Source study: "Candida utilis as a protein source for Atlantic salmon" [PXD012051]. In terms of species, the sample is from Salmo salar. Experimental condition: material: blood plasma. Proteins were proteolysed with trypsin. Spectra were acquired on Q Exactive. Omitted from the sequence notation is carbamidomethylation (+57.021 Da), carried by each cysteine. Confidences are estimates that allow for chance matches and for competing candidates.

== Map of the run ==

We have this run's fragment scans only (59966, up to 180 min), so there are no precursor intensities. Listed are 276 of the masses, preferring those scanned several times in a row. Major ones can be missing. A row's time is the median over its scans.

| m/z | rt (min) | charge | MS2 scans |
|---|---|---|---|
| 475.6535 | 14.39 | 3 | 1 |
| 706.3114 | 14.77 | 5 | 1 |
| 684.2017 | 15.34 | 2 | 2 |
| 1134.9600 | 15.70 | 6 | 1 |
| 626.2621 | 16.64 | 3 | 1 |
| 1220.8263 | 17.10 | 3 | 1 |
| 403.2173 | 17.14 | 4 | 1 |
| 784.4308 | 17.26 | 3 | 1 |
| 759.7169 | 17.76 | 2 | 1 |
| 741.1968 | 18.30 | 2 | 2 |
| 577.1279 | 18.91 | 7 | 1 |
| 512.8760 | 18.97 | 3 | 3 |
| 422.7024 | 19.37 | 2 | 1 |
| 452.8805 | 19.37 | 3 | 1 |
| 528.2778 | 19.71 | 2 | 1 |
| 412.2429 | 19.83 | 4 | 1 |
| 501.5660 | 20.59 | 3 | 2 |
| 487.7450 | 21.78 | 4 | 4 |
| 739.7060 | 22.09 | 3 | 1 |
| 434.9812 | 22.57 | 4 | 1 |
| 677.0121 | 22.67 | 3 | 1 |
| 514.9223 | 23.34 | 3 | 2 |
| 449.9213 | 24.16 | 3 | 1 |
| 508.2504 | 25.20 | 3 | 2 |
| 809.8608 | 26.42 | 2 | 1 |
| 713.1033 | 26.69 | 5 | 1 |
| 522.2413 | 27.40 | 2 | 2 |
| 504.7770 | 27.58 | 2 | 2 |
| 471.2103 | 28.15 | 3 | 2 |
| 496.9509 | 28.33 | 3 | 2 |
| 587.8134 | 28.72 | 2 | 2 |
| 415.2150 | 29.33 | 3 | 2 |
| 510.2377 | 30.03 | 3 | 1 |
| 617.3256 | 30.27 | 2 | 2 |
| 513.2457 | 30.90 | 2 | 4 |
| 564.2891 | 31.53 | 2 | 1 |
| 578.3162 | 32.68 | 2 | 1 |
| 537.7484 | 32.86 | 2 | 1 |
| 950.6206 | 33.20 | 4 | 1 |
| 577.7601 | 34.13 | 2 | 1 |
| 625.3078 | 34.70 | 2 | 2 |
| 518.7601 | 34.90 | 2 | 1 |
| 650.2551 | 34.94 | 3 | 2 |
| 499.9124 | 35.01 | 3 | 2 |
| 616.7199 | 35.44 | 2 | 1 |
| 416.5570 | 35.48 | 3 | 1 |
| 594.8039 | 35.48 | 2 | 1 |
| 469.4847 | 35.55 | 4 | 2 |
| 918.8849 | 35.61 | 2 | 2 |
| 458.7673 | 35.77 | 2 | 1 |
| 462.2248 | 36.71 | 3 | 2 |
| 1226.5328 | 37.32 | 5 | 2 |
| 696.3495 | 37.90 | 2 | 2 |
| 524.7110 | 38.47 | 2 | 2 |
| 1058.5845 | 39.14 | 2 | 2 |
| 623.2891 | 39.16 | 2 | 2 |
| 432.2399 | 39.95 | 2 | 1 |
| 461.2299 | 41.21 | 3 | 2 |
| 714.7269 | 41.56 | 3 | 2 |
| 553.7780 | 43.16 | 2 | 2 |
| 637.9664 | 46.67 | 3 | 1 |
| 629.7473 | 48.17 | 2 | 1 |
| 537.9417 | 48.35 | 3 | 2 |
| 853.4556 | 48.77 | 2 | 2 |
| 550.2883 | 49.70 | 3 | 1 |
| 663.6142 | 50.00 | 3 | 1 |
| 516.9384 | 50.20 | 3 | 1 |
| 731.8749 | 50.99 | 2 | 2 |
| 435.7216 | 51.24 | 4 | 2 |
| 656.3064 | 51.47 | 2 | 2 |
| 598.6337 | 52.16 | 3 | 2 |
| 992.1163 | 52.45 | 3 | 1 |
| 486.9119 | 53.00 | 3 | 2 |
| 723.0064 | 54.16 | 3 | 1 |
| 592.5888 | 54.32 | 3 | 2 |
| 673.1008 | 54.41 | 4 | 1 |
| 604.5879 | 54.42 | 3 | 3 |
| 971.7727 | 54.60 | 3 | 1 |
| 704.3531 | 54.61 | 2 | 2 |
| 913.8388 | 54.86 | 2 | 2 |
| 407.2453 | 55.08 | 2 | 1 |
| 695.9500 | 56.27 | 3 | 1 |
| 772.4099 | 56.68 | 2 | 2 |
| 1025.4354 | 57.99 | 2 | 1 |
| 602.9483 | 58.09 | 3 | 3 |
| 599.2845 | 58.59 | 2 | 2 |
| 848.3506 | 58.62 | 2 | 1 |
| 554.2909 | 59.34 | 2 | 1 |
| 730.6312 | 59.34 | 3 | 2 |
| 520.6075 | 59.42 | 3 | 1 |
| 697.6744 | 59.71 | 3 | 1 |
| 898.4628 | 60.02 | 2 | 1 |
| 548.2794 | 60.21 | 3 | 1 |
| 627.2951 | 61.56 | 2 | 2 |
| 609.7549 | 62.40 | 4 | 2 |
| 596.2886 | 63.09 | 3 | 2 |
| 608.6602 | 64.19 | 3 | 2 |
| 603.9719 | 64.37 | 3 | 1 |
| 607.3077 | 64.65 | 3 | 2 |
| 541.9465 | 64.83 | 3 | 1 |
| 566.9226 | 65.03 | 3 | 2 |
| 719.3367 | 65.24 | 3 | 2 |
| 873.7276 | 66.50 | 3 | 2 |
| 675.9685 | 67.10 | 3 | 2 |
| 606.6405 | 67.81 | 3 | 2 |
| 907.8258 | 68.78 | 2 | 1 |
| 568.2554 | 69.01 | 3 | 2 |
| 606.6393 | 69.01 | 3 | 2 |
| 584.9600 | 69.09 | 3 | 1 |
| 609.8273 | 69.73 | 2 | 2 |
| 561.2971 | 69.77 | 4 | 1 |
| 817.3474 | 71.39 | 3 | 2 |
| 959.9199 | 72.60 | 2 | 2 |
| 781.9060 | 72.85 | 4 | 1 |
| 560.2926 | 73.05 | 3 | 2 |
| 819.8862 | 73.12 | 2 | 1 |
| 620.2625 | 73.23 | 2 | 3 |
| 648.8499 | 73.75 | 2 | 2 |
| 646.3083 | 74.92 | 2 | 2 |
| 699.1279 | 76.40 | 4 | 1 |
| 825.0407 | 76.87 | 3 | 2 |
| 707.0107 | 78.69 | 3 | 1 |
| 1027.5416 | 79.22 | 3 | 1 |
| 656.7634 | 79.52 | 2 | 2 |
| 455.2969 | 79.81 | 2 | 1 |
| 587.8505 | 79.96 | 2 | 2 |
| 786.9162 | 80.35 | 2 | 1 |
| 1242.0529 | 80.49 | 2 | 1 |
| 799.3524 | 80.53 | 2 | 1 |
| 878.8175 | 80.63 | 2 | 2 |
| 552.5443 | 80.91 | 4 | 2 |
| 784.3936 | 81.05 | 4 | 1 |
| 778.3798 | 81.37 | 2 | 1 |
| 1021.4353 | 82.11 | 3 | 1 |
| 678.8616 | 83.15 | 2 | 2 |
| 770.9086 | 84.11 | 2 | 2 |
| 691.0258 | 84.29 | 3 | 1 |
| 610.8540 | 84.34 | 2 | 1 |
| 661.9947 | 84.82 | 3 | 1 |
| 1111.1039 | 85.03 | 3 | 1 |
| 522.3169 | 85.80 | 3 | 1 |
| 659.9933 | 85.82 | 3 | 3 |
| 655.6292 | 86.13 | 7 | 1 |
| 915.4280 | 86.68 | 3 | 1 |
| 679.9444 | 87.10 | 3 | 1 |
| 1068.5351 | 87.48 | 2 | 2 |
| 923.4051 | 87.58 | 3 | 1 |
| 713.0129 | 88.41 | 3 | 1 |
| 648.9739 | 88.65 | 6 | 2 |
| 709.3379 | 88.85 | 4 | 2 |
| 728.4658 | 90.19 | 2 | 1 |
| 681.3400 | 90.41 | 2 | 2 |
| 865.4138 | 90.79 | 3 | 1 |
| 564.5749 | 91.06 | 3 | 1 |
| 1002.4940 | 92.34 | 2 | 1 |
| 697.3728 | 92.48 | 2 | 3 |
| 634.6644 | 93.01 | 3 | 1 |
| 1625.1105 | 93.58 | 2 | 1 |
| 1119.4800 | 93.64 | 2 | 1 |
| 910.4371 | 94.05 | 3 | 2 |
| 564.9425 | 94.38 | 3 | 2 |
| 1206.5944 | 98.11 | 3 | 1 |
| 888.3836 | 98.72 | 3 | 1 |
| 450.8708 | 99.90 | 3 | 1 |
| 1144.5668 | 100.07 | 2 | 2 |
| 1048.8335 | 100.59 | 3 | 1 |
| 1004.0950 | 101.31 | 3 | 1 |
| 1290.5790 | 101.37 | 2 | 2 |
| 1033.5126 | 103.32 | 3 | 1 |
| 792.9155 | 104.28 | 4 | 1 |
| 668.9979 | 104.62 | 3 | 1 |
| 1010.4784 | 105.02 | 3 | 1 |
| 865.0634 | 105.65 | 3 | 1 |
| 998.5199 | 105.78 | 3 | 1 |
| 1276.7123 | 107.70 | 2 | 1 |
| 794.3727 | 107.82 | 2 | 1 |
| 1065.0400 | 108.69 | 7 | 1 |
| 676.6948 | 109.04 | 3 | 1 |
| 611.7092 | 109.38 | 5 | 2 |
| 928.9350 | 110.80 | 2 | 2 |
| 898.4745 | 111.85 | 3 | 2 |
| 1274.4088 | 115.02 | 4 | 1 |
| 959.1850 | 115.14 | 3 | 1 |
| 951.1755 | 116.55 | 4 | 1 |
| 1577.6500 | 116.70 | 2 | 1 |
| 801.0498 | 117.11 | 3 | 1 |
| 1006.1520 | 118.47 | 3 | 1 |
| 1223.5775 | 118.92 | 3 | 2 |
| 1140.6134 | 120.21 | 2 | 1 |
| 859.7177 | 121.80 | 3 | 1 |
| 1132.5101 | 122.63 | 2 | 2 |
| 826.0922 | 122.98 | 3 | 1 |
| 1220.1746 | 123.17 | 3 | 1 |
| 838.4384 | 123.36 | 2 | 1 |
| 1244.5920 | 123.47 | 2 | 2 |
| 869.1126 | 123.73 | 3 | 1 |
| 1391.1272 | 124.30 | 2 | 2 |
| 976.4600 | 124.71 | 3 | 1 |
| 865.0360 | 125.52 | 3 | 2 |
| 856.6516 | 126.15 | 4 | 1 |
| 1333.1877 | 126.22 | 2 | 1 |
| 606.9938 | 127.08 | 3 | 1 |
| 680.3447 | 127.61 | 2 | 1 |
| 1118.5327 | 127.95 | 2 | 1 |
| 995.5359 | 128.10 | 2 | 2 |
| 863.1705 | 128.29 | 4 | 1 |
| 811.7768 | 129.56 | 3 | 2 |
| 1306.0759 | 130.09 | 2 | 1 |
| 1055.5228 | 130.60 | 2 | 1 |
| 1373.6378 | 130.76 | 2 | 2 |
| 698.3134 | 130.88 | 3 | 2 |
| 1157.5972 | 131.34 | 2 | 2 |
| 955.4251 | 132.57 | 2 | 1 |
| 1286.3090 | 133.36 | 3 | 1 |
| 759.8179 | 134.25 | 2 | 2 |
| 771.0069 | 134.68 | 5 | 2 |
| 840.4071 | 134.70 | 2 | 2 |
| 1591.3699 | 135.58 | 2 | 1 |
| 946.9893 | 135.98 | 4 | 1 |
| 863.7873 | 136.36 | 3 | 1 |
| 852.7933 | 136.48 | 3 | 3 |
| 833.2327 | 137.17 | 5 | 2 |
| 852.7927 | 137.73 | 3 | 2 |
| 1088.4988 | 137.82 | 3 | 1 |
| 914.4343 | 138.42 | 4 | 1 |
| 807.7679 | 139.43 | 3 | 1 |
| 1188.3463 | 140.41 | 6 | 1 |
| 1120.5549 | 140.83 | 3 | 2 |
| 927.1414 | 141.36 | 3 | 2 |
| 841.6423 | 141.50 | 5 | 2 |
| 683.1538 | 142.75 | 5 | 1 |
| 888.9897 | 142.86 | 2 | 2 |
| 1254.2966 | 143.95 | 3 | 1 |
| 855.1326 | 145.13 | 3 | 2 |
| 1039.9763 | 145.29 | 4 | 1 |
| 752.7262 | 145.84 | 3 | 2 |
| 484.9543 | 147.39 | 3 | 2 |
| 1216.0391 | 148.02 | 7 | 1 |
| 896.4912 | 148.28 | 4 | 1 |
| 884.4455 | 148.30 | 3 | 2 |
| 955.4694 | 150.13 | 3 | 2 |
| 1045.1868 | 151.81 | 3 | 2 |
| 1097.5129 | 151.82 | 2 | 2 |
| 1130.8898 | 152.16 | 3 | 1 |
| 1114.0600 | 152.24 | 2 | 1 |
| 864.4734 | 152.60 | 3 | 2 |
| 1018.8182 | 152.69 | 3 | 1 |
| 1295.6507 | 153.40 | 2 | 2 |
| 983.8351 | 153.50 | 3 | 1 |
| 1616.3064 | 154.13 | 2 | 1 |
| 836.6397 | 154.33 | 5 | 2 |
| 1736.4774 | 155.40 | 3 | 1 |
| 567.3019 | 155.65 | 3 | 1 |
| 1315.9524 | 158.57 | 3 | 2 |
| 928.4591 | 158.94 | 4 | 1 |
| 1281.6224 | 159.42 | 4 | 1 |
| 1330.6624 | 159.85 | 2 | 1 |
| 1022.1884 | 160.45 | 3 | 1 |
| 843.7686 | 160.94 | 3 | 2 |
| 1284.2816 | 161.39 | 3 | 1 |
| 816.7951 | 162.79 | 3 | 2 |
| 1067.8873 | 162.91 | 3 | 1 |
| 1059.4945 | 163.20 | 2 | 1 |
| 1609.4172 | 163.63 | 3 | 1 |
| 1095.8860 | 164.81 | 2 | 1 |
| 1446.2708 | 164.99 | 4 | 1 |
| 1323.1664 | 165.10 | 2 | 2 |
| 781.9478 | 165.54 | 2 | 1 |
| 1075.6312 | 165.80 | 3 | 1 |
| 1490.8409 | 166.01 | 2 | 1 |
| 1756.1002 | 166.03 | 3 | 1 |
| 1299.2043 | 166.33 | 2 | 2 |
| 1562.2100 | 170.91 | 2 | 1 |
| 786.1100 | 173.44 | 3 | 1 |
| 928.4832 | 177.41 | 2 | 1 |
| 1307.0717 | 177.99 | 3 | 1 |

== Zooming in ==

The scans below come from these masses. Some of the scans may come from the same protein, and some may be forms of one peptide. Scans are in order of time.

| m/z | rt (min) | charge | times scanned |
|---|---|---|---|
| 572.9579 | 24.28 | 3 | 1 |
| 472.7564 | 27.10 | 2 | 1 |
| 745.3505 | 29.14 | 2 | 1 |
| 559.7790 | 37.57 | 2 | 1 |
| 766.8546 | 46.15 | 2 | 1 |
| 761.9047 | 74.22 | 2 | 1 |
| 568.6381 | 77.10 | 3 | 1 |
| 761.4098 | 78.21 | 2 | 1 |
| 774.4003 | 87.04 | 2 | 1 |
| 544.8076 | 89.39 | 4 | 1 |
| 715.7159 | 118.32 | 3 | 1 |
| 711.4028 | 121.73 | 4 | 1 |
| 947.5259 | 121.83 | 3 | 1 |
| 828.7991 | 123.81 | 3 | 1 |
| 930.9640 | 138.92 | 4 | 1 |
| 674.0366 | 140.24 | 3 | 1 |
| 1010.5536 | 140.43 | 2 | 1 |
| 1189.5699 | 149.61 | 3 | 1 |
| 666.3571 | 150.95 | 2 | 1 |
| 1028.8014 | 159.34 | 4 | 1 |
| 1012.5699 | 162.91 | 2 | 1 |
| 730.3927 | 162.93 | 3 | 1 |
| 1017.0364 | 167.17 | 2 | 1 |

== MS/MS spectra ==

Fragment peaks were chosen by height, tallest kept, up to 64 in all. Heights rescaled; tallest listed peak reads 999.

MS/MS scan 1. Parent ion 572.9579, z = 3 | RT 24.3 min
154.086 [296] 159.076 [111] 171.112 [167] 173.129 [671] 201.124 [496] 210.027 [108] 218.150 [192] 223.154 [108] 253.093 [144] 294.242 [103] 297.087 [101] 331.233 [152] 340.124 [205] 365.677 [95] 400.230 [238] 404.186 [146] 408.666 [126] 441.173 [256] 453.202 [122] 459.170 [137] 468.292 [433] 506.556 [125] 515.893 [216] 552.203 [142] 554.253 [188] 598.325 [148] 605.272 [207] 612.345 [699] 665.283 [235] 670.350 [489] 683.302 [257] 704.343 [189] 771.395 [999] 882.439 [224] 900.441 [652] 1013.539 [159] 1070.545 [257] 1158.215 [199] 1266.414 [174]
What each peak is: 218.150 y2 +AK | 331.233 y3 +I | 468.292 y4 +H | 670.350 y6 +SD | 771.395 y7 +T | 900.441 y8 +E | 1070.545 y10 +GL | 704.343 b7 | 201.124 y2-NH3 | 159.076 int(SA) | 171.112 int(GL) | 253.093 int(DH) | 340.124 int(SDH) | 441.173 int(TSDH)
Possible sequences:
* VKSATCGLETSDHIAK (99%)

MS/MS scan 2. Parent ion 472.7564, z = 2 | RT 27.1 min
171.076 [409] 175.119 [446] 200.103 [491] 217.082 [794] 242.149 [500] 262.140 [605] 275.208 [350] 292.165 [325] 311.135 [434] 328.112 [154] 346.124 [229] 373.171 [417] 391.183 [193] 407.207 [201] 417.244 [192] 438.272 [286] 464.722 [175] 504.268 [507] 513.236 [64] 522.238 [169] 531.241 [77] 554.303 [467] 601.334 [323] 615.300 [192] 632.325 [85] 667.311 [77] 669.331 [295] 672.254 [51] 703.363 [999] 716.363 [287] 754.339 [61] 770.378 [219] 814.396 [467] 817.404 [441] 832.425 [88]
What each peak is: 262.140 y2 +DK | 391.183 y3 +E | 504.268 y4 +L | 632.325 y5 +Q | 703.363 y6 +A | 242.149 b2 +LQ | 373.171 y3-H2O | 615.300 y5-NH3 | 814.396 y7-NH3 | 407.207 y7-H2O^2
Possible sequences:
* LQAQLEDK (95%)

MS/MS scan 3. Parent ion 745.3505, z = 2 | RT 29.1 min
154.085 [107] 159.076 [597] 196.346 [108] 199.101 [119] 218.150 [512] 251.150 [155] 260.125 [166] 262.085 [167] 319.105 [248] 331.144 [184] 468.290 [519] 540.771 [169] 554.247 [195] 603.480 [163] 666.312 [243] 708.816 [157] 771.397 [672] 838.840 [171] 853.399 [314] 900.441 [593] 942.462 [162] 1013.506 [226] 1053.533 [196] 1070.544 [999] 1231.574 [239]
Compared with scan 1, this peptide measures about 227.17 Da lighter. The peaks in common include that scan's y2, y4, y7, y8 and y10.
What each peak is: 218.150 y2 +AK | 468.290 y4 +HI | 771.397 y7 +TSD | 900.441 y8 +E | 1013.506 y9 +L | 1070.544 y10 +G | 666.312 y12^2 +TC | 159.076 b2 +SA | 260.125 b3 +T | 1053.533 y10-NH3 | 251.150 int(HI) | 262.085 int(TC) | 319.105 int(TCG) | 331.144 int(CGL)
Possible sequences:
* SATCGLETSDHIAK (99%)

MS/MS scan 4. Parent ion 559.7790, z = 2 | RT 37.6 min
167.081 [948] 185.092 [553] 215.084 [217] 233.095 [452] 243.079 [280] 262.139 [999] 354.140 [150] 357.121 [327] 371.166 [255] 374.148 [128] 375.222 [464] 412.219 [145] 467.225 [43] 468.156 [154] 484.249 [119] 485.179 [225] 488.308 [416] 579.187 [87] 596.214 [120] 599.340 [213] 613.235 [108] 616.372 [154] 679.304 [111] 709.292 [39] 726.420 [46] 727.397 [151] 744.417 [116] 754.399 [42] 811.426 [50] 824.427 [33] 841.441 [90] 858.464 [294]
What each peak is: 262.139 y2 +DK | 375.222 y3 +I | 488.308 y4 +L | 616.372 y5 +Q | 744.417 y6 +Q | 858.464 y7 +N | 599.340 y5-NH3 | 726.420 y6-H2O | 727.397 y6-NH3 | 841.441 y7-NH3 | 243.079 b2-H2O | 357.121 b3-H2O | 485.179 b4-H2O | 613.235 b5-H2O | 233.095 a2 | 371.166 int(NQQ) | 374.148 int(MNQ) | 484.249 int(NQQL)
Possible sequences:
* EMNQQLIDK (99%)

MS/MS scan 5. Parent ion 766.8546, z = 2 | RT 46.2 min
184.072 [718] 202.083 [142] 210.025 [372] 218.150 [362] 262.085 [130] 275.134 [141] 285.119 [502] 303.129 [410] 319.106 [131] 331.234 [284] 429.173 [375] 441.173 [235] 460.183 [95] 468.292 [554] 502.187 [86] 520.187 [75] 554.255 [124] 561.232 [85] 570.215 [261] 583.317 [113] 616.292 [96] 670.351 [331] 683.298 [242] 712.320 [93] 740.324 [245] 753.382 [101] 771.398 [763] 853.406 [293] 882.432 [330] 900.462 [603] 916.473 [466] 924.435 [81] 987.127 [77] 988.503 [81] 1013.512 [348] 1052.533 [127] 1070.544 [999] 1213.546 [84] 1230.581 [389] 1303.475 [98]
Against scan 3, this peptide measures about 43.01 Da heavier. Shared peaks include that scan's y2, y4, y7 and y10. Shifted by that mass: that scan's b2 to 202.083, b3 to 303.129.
What each peak is: 218.150 y2 +AK | 331.234 y3 +I | 468.292 y4 +H | 583.317 y5 +D | 670.351 y6 +S | 771.398 y7 +T | 1070.544 y10 +GLE | 1230.581 y11 +C | 202.083 b2 +[Carbamyl]-SA | 303.129 b3 +T | 520.187 b5 +CG | 753.382 y7-H2O | 882.432 y8-H2O | 1052.533 y10-H2O | 1213.546 y11-NH3 | 184.072 b2-H2O | 285.119 b3-H2O | 275.134 a3 | 262.085 int(TC) | 319.106 int(TCG) | 441.173 int(TSDH) | 460.183 int(CGLE)
Possible sequences:
* [Carbamyl]-SATCGLETSDHIAK (90%)

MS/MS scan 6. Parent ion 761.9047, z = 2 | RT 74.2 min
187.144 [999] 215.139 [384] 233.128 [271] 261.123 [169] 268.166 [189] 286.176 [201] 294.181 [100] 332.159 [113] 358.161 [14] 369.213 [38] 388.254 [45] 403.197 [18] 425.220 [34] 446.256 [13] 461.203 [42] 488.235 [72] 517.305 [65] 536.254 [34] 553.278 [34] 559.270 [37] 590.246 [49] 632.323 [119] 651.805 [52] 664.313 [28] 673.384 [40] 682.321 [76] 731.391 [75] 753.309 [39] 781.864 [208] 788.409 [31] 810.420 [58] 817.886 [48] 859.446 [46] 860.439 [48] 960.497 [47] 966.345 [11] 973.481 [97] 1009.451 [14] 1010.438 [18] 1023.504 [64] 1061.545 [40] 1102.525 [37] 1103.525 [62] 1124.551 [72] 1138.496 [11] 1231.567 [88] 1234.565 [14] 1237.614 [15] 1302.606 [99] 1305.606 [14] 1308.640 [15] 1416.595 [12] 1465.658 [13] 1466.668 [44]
What each peak is: 388.254 y3 +LQK | 517.305 y4 +E | 632.323 y5 +N[Deamidated] | 731.391 y6 +V | 860.439 y7 +E | 1023.504 y8 +Y | 1124.551 y9 +T | 1237.614 y10 +L | 215.139 b2 +IT | 286.176 b3 +A | 268.166 b3-H2O | 187.144 a2 | 358.161 int(N[Deamidated]EL)
Possible sequences:
* ITALTYEVN[Deamidated]ELQK (99%)

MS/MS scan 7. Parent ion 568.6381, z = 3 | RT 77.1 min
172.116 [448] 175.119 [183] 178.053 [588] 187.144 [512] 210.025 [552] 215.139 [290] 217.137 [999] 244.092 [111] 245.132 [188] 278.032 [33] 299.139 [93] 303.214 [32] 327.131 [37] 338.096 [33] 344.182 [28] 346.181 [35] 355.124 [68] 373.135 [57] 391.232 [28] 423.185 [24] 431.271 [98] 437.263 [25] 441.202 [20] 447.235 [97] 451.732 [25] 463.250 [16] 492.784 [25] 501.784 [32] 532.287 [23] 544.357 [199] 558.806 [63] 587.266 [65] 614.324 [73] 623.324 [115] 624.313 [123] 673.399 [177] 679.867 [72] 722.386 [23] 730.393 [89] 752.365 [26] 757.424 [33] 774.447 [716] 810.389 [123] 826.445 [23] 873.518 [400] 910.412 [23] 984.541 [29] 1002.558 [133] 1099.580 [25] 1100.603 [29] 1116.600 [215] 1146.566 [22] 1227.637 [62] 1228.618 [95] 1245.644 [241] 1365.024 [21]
What each peak is: 175.119 y1 +R | 303.214 y2 +K | 431.271 y3 +Q | 544.357 y4 +L | 673.399 y5 +E | 774.447 y6 +T | 873.518 y7 +V | 437.263 y7^2 | 1002.558 y8 +E | 501.784 y8^2 | 1116.600 y9 +N | 558.806 y9^2 | 1245.644 y10 +E | 623.324 y10^2 | 679.867 y11^2 +L | 730.393 y12^2 +T | 245.132 b2 +MI | 346.181 b3 +T | 757.424 y6-NH3 | 984.541 y8-H2O | 1099.580 y9-NH3 | 1227.637 y10-H2O | 1228.618 y10-NH3 | 614.324 y10-H2O^2 | 217.137 a2 | 187.144 int(IT-CO) | 215.139 int(IT) | 244.092 int(EN) | 344.182 int(TLE) | 355.124 int(ENE-H2O) | 373.135 int(ENE)
Possible sequences:
* MITLENEVTELQKR (99%)

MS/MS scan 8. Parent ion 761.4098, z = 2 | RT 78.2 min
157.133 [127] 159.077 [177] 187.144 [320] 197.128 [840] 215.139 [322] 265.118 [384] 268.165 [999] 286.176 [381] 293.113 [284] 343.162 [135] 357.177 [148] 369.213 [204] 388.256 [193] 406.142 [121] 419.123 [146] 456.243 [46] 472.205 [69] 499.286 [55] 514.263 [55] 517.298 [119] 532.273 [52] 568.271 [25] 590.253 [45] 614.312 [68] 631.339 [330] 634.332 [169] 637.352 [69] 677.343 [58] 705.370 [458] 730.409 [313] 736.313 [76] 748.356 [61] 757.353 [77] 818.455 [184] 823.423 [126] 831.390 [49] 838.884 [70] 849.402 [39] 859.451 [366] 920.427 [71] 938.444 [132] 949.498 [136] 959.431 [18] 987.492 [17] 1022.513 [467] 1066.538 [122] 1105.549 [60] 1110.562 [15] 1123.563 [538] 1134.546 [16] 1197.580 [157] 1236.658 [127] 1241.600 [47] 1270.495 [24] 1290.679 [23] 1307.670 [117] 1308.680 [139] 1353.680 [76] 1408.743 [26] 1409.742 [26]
Compared with scan 6, the neutral mass is about 0.99 Da lighter. Shared peaks include scan 6's b2, b3, y3 and y4. Shifted by that mass: that scan's y5 to 631.339, y6 to 730.409, y7 to 859.451, y8 to 1022.513, y9 to 1123.563.
What each peak is: 388.256 y3 +LQK | 517.298 y4 +E | 631.339 y5 +N | 730.409 y6 +V | 859.451 y7 +E | 1022.513 y8 +Y | 1123.563 y9 +T | 1236.658 y10 +L | 1307.670 y11 +A | 1408.743 y12 +T | 215.139 b2 +IT | 286.176 b3 +A | 499.286 y4-H2O | 614.312 y5-NH3 | 1105.549 y9-H2O | 197.128 b2-H2O | 268.165 b3-H2O | 187.144 a2 | 265.118 int(TY) | 293.113 int(YE) | 343.162 int(EVN) | 357.177 int(NEL) | 456.243 int(VNEL) | 472.205 int(EVNE) | 1308.680 y11 M+1 | 1409.742 y12 M+1
Possible sequences:
* ITALTYEVNELQK (99%)
Apparently also in the isolation window: GECEEYCGVMKDGETEFLK, 3+, precursor 760.99. Ions: 637.352 y5 | 823.423 y7 | 938.444 y8 | 1066.538 y9 | 1197.580 y10 | 1353.680 y12

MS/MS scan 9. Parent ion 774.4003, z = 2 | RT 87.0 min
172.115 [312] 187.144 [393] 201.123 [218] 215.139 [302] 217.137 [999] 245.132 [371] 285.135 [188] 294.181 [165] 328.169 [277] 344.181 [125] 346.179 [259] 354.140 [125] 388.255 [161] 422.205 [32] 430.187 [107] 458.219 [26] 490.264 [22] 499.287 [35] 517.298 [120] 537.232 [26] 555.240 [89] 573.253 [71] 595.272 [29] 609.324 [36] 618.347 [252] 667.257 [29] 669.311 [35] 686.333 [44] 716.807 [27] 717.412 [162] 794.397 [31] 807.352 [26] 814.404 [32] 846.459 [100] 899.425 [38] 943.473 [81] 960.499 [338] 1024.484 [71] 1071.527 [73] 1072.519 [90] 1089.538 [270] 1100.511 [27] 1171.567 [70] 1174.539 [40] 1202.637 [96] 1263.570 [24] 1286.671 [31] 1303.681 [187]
Against scan 7, the neutral mass is about 156.11 Da lighter. Shared peaks include that scan's b2 and b3. Shifted by that mass: scan 7's y4 to 388.255 (y3 here), y5 to 517.298 (y4 here), y6 to 618.347 (y5 here), y7 to 717.412 (y6 here), y8 to 846.459 (y7 here).
What each peak is: 388.255 y3 +LQK | 517.298 y4 +E | 618.347 y5 +T | 717.412 y6 +V | 846.459 y7 +E | 960.499 y8 +N | 1089.538 y9 +E | 1202.637 y10 +L | 1303.681 y11 +T | 245.132 b2 +MI | 346.179 b3 +T | 499.287 y4-H2O | 943.473 y8-NH3 | 1071.527 y9-H2O | 1072.519 y9-NH3 | 328.169 b3-H2O | 217.137 a2 | 187.144 int(IT-CO) | 201.123 int(VT) | 215.139 int(IT) | 344.181 int(TLE)
Possible sequences:
* MITLENEVTELQK (99%)

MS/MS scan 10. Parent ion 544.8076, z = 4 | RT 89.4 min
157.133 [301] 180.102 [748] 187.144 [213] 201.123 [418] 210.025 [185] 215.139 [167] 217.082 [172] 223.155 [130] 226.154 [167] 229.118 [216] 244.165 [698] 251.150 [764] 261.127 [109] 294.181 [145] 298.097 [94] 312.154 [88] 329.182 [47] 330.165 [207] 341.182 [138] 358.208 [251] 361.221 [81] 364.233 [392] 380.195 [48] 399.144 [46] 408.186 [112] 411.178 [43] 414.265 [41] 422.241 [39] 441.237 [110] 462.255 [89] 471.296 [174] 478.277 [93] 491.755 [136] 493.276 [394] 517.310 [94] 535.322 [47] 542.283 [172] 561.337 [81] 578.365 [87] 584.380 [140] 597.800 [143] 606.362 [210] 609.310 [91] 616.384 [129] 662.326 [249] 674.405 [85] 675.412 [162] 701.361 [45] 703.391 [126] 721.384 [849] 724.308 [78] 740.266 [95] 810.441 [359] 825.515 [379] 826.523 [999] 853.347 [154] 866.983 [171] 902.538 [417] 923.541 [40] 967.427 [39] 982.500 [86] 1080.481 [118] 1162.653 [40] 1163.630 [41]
What each peak is: 294.181 y2 +FK | 422.241 y3 +Q | 535.322 y4 +L | 517.310 y8^2 | 1162.653 y9 +E | 810.441 y13^2 | 866.983 y14^2 +L | 215.139 b2 +IT | 330.165 b3 +D | 312.154 b3-H2O | 187.144 a2
Possible sequences:
* ITDLLSQLEEKNKQLQFK picked at isotope +1 (90%)

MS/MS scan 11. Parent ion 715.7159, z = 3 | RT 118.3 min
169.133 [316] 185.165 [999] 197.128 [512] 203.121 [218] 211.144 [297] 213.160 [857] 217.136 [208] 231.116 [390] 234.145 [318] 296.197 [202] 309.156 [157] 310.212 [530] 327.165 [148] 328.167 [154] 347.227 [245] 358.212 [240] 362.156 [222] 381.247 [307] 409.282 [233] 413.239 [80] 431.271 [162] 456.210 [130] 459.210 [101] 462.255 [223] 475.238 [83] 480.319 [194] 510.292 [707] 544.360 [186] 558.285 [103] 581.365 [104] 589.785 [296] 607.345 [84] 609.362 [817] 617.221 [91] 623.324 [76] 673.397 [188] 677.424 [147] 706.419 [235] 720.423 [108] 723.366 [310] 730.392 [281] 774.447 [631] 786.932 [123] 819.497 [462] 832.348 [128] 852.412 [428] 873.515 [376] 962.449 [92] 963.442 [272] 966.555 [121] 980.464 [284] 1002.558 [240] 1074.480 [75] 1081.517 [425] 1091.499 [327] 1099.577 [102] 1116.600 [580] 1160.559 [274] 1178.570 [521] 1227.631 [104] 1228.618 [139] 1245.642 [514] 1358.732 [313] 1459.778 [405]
What each peak is: nothing assigned
Possible sequences: unassigned

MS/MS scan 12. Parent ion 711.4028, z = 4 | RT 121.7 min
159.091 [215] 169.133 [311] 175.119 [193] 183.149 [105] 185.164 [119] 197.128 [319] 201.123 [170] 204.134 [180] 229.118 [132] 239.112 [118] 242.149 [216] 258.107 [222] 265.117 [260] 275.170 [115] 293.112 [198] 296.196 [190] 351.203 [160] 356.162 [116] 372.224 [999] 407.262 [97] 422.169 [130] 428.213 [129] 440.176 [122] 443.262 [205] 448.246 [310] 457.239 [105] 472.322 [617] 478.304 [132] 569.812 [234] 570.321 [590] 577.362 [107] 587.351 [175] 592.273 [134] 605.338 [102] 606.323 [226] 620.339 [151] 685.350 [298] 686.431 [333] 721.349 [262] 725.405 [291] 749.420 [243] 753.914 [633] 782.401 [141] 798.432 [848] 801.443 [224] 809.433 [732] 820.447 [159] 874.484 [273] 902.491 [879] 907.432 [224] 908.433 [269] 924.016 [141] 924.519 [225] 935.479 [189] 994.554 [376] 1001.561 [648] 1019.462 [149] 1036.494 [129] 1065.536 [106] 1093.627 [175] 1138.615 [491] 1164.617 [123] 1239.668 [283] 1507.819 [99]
What each peak is: 175.119 y1 +R | 472.322 y4 +AIL | 587.351 y5 +D | 801.443 y7 +DV | 902.491 y8 +T | 1001.561 y9 +V | 1138.615 y10 +H | 569.812 y10^2 | 1239.668 y11 +T | 620.339 y11^2 | 725.405 y13^2 +PI | 753.914 y14^2 +G | 874.484 y16^2 +LQ | 924.016 y17^2 +V | 229.118 b2 +DI | 570.321 b5 +KNV | 685.350 b6 +D | 798.432 b7 +L | 448.246 b8^2 +P | 994.554 b9 +V | 1093.627 b10 +V | 809.433 y15-NH3^2 | 201.123 a2 | 169.133 int(PV-CO) | 197.128 int(PV) | 239.112 int(TH) | 242.149 int(LQ) | 296.196 int(PVV) | 457.239 int(KNVD) | 924.519 y17^2 M+1
Possible sequences:
* DIKNVDLPVVLQGPITHVTDVDAILR picked at isotope +2 (99%)

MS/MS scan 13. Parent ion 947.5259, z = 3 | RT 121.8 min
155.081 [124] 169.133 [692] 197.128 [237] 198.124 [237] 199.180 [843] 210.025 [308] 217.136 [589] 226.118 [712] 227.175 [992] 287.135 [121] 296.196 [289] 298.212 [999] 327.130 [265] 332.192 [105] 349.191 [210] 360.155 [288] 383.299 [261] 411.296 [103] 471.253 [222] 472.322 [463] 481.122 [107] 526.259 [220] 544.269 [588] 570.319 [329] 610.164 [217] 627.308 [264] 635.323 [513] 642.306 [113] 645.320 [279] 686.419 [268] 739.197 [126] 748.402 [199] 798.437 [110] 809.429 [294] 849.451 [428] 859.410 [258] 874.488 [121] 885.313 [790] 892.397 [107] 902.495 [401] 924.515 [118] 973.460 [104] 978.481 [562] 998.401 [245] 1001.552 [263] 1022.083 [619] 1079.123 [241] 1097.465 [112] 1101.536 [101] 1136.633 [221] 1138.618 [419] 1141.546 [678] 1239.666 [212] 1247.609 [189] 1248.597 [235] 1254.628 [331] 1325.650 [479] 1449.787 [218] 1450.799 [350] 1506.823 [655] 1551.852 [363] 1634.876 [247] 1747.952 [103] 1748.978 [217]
What each peak is: 472.322 y4 | 686.419 y6 +VD | 902.495 y8 +TD | 1001.552 y9 +V | 1138.618 y10 +H | 1239.666 y11 +T | 1449.787 y13 +PI | 1506.823 y14 +G | 1634.876 y15 +Q | 1747.952 y16 +L | 874.488 y16^2 | 1022.083 y19^2 +PVV | 471.253 b4 | 570.319 b5 +V | 798.437 b7 +DL | 809.429 y15-NH3^2 | 296.196 int(PVV) | 298.212 int(AIL) | 1450.799 y13 M+1
Possible sequences:
* DIKNVDLPVVLQGPITHVTDVDAILR (90%)

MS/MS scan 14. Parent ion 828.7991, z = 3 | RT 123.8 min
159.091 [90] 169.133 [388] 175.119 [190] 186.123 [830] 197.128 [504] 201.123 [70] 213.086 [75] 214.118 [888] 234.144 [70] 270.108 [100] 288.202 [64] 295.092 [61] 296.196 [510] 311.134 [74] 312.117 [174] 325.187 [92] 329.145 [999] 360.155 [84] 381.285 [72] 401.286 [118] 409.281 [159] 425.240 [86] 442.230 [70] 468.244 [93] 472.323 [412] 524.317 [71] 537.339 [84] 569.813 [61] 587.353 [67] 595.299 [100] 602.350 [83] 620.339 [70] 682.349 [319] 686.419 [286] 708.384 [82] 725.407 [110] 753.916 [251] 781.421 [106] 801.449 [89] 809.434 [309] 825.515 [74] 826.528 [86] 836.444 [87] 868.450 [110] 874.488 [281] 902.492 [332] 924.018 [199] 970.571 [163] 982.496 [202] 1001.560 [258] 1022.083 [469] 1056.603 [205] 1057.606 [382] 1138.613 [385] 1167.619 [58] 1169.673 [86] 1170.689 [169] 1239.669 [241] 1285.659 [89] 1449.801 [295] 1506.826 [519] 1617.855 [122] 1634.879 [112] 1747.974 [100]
Relative to scan 13, the neutral mass is about 356.18 Da lighter. The peaks in common include scan 13's y10, y11, y13, y14, y15, y16, y16^2 and y19^2.
What each peak is: 175.119 y1 +R | 288.202 y2 +L | 401.286 y3 +I | 472.323 y4 +A | 587.353 y5 +D | 686.419 y6 +V | 801.449 y7 +D | 902.492 y8 +T | 1001.560 y9 +V | 1138.613 y10 +H | 569.813 y10^2 | 1239.669 y11 +T | 620.339 y11^2 | 1449.801 y13 +PI | 725.407 y13^2 | 1506.826 y14 +G | 753.916 y14^2 | 1634.879 y15 +Q | 1747.974 y16 +L | 874.488 y16^2 | 924.018 y17^2 +V | 1022.083 y19^2 +PV | 214.118 b2 +NV | 329.145 b3 +D | 442.230 b4 +L | 1617.855 y15-NH3 | 809.434 y15-NH3^2 | 311.134 b3-H2O | 312.117 b3-NH3 | 186.123 a2 | 169.133 int(PV-CO) | 197.128 int(PV) | 201.123 int(VT) | 296.196 int(PVV) | 409.281 int(LPVV) | 425.240 int(VDLP) | 537.339 int(PVVLQ)
Possible sequences:
* NVDLPVVLQGPITHVTDVDAILR (99%)

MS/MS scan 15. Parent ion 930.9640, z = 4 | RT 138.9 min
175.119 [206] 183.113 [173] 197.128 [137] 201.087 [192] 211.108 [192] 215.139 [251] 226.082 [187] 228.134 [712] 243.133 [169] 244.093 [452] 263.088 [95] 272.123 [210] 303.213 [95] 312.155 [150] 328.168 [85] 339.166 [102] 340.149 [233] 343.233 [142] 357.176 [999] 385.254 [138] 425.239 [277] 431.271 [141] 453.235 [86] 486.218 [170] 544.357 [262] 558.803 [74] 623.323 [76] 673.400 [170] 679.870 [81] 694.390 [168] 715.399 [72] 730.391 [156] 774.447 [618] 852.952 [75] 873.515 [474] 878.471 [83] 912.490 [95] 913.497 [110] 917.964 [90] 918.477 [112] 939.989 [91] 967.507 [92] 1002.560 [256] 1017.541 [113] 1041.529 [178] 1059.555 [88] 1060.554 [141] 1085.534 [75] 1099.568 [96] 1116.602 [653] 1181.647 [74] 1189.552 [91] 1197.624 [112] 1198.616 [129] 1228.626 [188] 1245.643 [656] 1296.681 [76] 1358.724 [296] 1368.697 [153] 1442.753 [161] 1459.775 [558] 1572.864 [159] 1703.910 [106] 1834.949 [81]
Relative to scan 7, this peptide measures about 2016.93 Da heavier. Shared peaks include that scan's y7, y8, y9, y9^2, y10, y10^2, y11^2 and y12^2.
What each peak is: 175.119 y1 +R | 303.213 y2 +K | 431.271 y3 +Q | 544.357 y4 +L | 673.400 y5 +E | 774.447 y6 +T | 873.515 y7 +V | 1002.560 y8 +E | 1116.602 y9 +N | 558.803 y9^2 | 1245.643 y10 +E | 623.323 y10^2 | 1358.724 y11 +L | 679.870 y11^2 | 1459.775 y12 +T | 730.391 y12^2 | 1572.864 y13 +I | 1703.910 y14 +M | 1834.949 y15 +M | 917.964 y15^2 | 967.507 y16^2 +V | 228.134 b2 +IN | 357.176 b3 +E | 1099.568 y9-NH3 | 1228.626 y10-NH3 | 1442.753 y12-NH3 | 211.108 b2-NH3 | 339.166 b3-H2O | 340.149 b3-NH3 | 453.235 b4-NH3 | 197.128 int(IT-H2O) | 215.139 int(IT) | 226.082 int(NE-H2O) | 243.133 int(EL) | 244.093 int(NE) | 263.088 int(MM) | 486.218 int(NELE)
Possible sequences:
* INELEGNSEGSDDSKIVVMMITLENEVTELQKR (99%)

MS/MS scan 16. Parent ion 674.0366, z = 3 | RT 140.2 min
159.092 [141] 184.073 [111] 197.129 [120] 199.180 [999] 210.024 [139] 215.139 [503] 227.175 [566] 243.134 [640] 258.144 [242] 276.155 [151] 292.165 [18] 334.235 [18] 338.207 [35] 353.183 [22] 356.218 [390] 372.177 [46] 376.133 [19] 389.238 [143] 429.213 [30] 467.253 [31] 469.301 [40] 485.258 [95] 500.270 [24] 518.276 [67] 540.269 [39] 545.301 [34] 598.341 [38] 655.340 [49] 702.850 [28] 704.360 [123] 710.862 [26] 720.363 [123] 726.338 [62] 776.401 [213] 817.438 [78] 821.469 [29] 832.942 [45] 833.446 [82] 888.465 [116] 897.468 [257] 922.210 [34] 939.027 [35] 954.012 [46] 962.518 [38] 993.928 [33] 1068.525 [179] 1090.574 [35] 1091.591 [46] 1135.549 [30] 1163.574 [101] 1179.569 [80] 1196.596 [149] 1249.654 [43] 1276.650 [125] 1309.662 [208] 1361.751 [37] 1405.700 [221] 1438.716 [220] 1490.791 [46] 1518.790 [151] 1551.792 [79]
What each peak is: 276.155 y2 +EK | 389.238 y3 +L | 540.269 y4 +E[Cation:Na] | 726.338 y5 +W | 1068.525 y8 +TQI | 1196.596 y9 +Q | 1309.662 y10 +L | 655.340 y10^2 | 1438.716 y11 +E | 1551.792 y12 +I | 776.401 y12^2 | 832.942 y13^2 +I | 897.468 y14^2 +E | 954.012 y15^2 +L | 227.175 b2 +IL | 356.218 b3 +E | 469.301 b4 +I | 258.144 y2-H2O | 1179.569 y9-NH3 | 710.862 y11-H2O^2 | 888.465 y14-H2O^2 | 338.207 b3-H2O | 199.180 a2 | 215.139 int(LE-CO) | 243.134 int(LE) | 485.258 int(EIIE) | 159.092 imm W | 833.446 y13^2 M+1
Possible sequences:
* ILEIIELQTQIWELEK plus a sodium ion in place of a proton (+21.982 Da), site not determined (90%)

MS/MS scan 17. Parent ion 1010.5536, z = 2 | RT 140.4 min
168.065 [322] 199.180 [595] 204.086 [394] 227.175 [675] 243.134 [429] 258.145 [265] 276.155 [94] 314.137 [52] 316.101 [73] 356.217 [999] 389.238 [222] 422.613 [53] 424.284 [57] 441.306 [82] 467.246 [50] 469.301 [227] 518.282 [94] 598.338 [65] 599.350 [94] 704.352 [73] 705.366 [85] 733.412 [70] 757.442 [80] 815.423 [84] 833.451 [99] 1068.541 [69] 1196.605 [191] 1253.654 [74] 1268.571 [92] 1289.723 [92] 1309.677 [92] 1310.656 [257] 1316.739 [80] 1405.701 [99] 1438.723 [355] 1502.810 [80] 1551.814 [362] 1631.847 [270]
What each peak is: nothing assigned
Possible sequences: no confident match

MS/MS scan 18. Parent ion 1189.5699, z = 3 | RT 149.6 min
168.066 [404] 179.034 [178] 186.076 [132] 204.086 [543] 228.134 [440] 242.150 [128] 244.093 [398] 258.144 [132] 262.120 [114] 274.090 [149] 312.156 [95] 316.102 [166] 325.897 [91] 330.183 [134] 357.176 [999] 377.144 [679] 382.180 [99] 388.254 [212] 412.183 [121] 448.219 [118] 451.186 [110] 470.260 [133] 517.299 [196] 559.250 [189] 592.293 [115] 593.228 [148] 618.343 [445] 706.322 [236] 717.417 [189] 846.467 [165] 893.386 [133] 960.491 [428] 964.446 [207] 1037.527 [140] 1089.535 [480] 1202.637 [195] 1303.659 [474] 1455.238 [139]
What each peak is: 388.254 y3 +LQK | 517.299 y4 +E | 618.343 y5 +T | 717.417 y6 +V | 846.467 y7 +E | 960.491 y8 +N | 1089.535 y9 +E | 1202.637 y10 +L | 1303.659 y11 +T | 228.134 b2 +IN | 357.176 b3 +E | 470.260 b4 +L | 258.144 y2-NH3 | 242.150 int(LQ) | 244.093 int(NE) | 330.183 int(VVM)
Possible sequences:
* INELEGN[Deamidated]SEGSDDSKIVVMMITLENEVTELQK picked at isotope +1 (70%)
* INELEGNSEGSDDSKIVVMMITLENEVTELQK picked at isotope +2 (20%)
Either deamidation, or the instrument picked a heavier isotope.

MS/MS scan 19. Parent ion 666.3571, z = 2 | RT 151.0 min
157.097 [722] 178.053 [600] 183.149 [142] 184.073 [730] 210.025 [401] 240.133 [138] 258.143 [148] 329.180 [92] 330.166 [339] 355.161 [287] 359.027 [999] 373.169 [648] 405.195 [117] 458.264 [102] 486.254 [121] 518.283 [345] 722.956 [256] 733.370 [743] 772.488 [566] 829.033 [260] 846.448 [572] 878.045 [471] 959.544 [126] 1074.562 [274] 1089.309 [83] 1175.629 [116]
What each peak is: 405.195 y3 +EEK | 518.283 y4 +L | 733.370 y6 +SQ | 846.448 y7 +L | 959.544 y8 +L | 1074.562 y9 +D | 157.097 b1 +[Carbamyl]-I | 258.143 b2 +T | 373.169 b3 +D | 486.254 b4 +L | 240.133 b2-H2O | 355.161 b3-H2O | 329.180 int(LSQ) | 330.166 int(TDL)
Possible sequences:
* [Carbamyl]-ITDLLSQLEEK (90%)

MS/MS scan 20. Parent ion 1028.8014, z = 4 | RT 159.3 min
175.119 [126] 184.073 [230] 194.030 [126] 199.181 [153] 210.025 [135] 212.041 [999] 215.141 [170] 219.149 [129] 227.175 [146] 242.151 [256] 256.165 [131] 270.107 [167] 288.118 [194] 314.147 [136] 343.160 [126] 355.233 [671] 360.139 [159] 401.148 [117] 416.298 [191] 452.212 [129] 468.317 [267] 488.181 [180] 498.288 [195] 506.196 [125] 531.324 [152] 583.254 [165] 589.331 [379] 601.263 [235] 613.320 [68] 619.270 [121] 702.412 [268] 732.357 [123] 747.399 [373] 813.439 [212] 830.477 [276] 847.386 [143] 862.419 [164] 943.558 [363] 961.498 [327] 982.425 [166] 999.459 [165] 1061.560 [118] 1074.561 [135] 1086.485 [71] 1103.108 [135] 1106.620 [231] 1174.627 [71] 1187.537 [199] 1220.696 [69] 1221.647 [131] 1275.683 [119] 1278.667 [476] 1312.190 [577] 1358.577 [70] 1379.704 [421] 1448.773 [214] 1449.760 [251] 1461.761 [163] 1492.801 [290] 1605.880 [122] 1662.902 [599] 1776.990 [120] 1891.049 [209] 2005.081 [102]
What each peak is: 589.331 y5 | 702.412 y6 +I | 830.477 y7 +Q | 943.558 y8 +I | 1106.620 y9 +Y | 1448.773 y12 +N[Deamidated]NL | 227.175 b2 +IL | 355.233 b3 +Q | 468.317 b4 +L | 813.439 y7-NH3 | 199.181 a2 | 314.147 int(QNA) | 343.160 int(IN[Deamidated]N) | 360.139 int(TEE)
Possible sequences:
* ILQLPDNNTNTELTEEILALQNAIN[Deamidated]NLYIQISNLQK picked at isotope +2 (35%)
* ILQLPDNNTNTELTEEILALQNAINN[Deamidated]LYIQISNLQK picked at isotope +2 (30%)
* ILQLPDNNTNTELTEEILALQNAINNLYIQISNLQK picked at isotope +3 (15%)
Either deamidation, or the instrument picked a heavier isotope.

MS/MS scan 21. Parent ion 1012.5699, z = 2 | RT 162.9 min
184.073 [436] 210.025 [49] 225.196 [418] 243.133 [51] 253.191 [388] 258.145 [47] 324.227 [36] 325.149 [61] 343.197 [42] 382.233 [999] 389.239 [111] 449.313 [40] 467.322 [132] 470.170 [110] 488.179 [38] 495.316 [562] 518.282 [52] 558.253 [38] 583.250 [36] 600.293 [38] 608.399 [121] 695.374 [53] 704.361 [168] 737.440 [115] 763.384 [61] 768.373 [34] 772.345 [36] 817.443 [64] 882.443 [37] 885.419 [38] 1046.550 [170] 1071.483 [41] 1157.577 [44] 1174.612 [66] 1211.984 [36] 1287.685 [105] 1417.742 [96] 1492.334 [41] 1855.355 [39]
What each peak is: 389.239 y3 +LEK | 518.282 y4 +E | 704.361 y5 +W | 817.443 y6 +I | 1046.550 y8 +TQ | 1174.612 y9 +Q | 1287.685 y10 +L | 253.191 b2 +[Delta:H(2)C(2)]-IL | 382.233 b3 +E | 495.316 b4 +I | 608.399 b5 +I | 737.440 b6 +E | 258.145 y2-H2O | 1157.577 y9-NH3 | 225.196 a2 | 467.322 a4 | 243.133 int(LE) | 343.197 int(LQT) | 558.253 int(WELE)
Possible sequences:
* [Delta:H(2)C(2)]-ILEIIELQTQIWELEK (90%)

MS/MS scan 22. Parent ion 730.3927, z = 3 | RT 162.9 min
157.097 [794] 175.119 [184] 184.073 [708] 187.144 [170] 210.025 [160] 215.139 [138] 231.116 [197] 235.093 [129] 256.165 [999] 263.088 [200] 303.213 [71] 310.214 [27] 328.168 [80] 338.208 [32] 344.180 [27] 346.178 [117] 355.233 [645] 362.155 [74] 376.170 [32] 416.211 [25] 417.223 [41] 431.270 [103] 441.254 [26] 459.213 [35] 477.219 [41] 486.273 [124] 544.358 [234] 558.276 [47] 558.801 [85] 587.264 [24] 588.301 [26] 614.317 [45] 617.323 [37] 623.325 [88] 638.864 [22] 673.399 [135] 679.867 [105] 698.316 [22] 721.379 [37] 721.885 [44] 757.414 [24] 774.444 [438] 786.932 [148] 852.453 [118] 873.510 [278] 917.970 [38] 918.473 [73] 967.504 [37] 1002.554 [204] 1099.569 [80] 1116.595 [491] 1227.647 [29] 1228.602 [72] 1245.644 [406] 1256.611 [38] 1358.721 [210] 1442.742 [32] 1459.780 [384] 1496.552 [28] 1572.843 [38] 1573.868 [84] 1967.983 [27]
Compared with scan 7, the neutral mass is about 485.26 Da heavier. Recurring here: that scan's y6, y7, y8, y9, y9^2, y10, y10^2 and y11^2.
What each peak is: 175.119 y1 +R | 303.213 y2 +K | 431.270 y3 +Q | 544.358 y4 +L | 673.399 y5 +E | 774.444 y6 +T | 873.510 y7 +V | 1002.554 y8 +E | 1116.595 y9 +N | 558.801 y9^2 | 1245.644 y10 +E | 623.325 y10^2 | 1358.721 y11 +L | 679.867 y11^2 | 1459.780 y12 +T | 1572.843 y13 +I | 786.932 y13^2 | 852.453 y14^2 +M | 917.970 y15^2 +M | 967.504 y16^2 +V | 157.097 b1 +[Carbamyl]-I | 256.165 b2 +V | 355.233 b3 +V | 486.273 b4 +M | 757.414 y6-NH3 | 1099.569 y9-NH3 | 1228.602 y10-NH3 | 614.317 y10-H2O^2 | 1442.742 y12-NH3 | 721.379 y12-H2O^2 | 721.885 y12-NH3^2 | 187.144 int(IT-CO) | 215.139 int(IT) | 231.116 int(VM) | 235.093 int(MM-CO) | 263.088 int(MM) | 328.168 int(MIT-H2O) | 344.180 int(TLE) | 346.178 int(MIT) | 362.155 int(VMM) | 376.170 int(MMI) | 477.219 int(MMIT) | 918.473 y15^2 M+1
Possible sequences:
* [Carbamyl]-IVVMMITLENEVTELQKR (90%)

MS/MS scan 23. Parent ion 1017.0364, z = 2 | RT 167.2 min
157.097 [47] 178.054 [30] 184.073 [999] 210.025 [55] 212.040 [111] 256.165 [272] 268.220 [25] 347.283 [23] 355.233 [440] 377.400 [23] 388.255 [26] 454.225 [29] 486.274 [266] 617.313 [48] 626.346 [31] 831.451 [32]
What each peak is: 388.255 y3 +LQK | 157.097 b1 +[Carbamyl]-I | 256.165 b2 +V | 355.233 b3 +V | 486.274 b4 +M | 617.313 b5 +M | 831.451 b7 +IT
Possible sequences:
* [Carbamyl]-IVVMMITLENEVTELQK (40%)

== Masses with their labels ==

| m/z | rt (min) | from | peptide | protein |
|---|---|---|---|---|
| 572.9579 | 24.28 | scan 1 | VKSATCGLETSDHIAK | Leucine-rich repeat-containing protein DDB_G0290503 isoform X1 (A0ABM3CUI0) |
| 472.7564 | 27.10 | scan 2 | LQAQLEDK | Leucine-rich repeat-containing protein DDB_G0290503 isoform X1 (A0ABM3CUI0) |
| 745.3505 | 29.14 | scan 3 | SATCGLETSDHIAK | Leucine-rich repeat-containing protein DDB_G0290503 isoform X1 (A0ABM3CUI0) |
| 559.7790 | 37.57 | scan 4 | EMNQQLIDK | Leucine-rich repeat-containing protein DDB_G0290503 isoform X1 (A0ABM3CUI0) |
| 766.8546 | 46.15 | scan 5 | [Carbamyl]-SATCGLETSDHIAK | Leucine-rich repeat-containing protein DDB_G0290503 isoform X1 (A0ABM3CUI0) |
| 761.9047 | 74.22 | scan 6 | ITALTYEVN[Deamidated]ELQK | Leucine-rich repeat-containing protein DDB_G0290503 isoform X1 (A0ABM3CUI0) |
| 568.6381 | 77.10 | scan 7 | MITLENEVTELQKR | Leucine-rich repeat-containing protein DDB_G0290503 isoform X1 (A0ABM3CUI0) |
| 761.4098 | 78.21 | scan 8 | ITALTYEVNELQK | Leucine-rich repeat-containing protein DDB_G0290503 isoform X1 (A0ABM3CUI0) |
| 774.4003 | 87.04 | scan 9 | MITLENEVTELQK | Leucine-rich repeat-containing protein DDB_G0290503 isoform X1 (A0ABM3CUI0) |
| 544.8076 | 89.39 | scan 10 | ITDLLSQLEEKNKQLQFK picked at isotope +1 | Leucine-rich repeat-containing protein DDB_G0290503 isoform X1 (A0ABM3CUI0) |
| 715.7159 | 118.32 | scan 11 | unlabelled | - |
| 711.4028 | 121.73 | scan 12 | DIKNVDLPVVLQGPITHVTDVDAILR picked at isotope +2 | Leucine-rich repeat-containing protein DDB_G0290503 isoform X1 (A0ABM3CUI0) |
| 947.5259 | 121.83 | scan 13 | DIKNVDLPVVLQGPITHVTDVDAILR | Leucine-rich repeat-containing protein DDB_G0290503 isoform X1 (A0ABM3CUI0) |
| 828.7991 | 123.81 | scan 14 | NVDLPVVLQGPITHVTDVDAILR | Leucine-rich repeat-containing protein DDB_G0290503 isoform X1 (A0ABM3CUI0) |
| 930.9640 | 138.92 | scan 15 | INELEGNSEGSDDSKIVVMMITLENEVTELQKR | Leucine-rich repeat-containing protein DDB_G0290503 isoform X1 (A0ABM3CUI0) |
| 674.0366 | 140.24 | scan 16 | ILEIIELQTQIWELEK, carrying a sodium ion in place of a proton (+21.982 Da) at an undetermined site | Leucine-rich repeat-containing protein DDB_G0290503 isoform X1 (A0ABM3CUI0) |
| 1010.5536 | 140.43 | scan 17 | unlabelled | - |
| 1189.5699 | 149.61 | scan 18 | INELEGN[Deamidated]SEGSDDSKIVVMMITLENEVTELQK picked at isotope +1 (uncertain) | Leucine-rich repeat-containing protein DDB_G0290503 isoform X1 (A0ABM3CUI0) |
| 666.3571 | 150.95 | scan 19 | [Carbamyl]-ITDLLSQLEEK | Leucine-rich repeat-containing protein DDB_G0290503 isoform X1 (A0ABM3CUI0) |
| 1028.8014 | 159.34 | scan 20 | ILQLPDNNTNTELTEEILALQNAIN[Deamidated]NLYIQISNLQK picked at isotope +2 (uncertain) | Leucine-rich repeat-containing protein DDB_G0290503 isoform X1 (A0ABM3CUI0) |
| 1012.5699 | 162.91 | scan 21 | [Delta:H(2)C(2)]-ILEIIELQTQIWELEK | Leucine-rich repeat-containing protein DDB_G0290503 isoform X1 (A0ABM3CUI0) |
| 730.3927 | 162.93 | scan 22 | [Carbamyl]-IVVMMITLENEVTELQKR | Leucine-rich repeat-containing protein DDB_G0290503 isoform X1 (A0ABM3CUI0) |
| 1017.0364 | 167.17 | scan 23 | [Carbamyl]-IVVMMITLENEVTELQK (only a guess) | Leucine-rich repeat-containing protein DDB_G0290503 isoform X1 (A0ABM3CUI0), if the peptide is right |

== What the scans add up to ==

- Scans 1, 2, 3, 4, 5, 6, 7, 8, 9, 10, 12, 13, 14, 15, 16, 18, 19, 20, 21 and 22: 16 peptides of Leucine-rich repeat-containing protein DDB_G0290503 isoform X1 (LOC106569441, A0ABM3CUI0). These scans cover residues 40-65, 125-148, 166-178, 189-206, 220-235, 257-289 and 310-354 of its 2322 residues. Scan 23 may belong here too.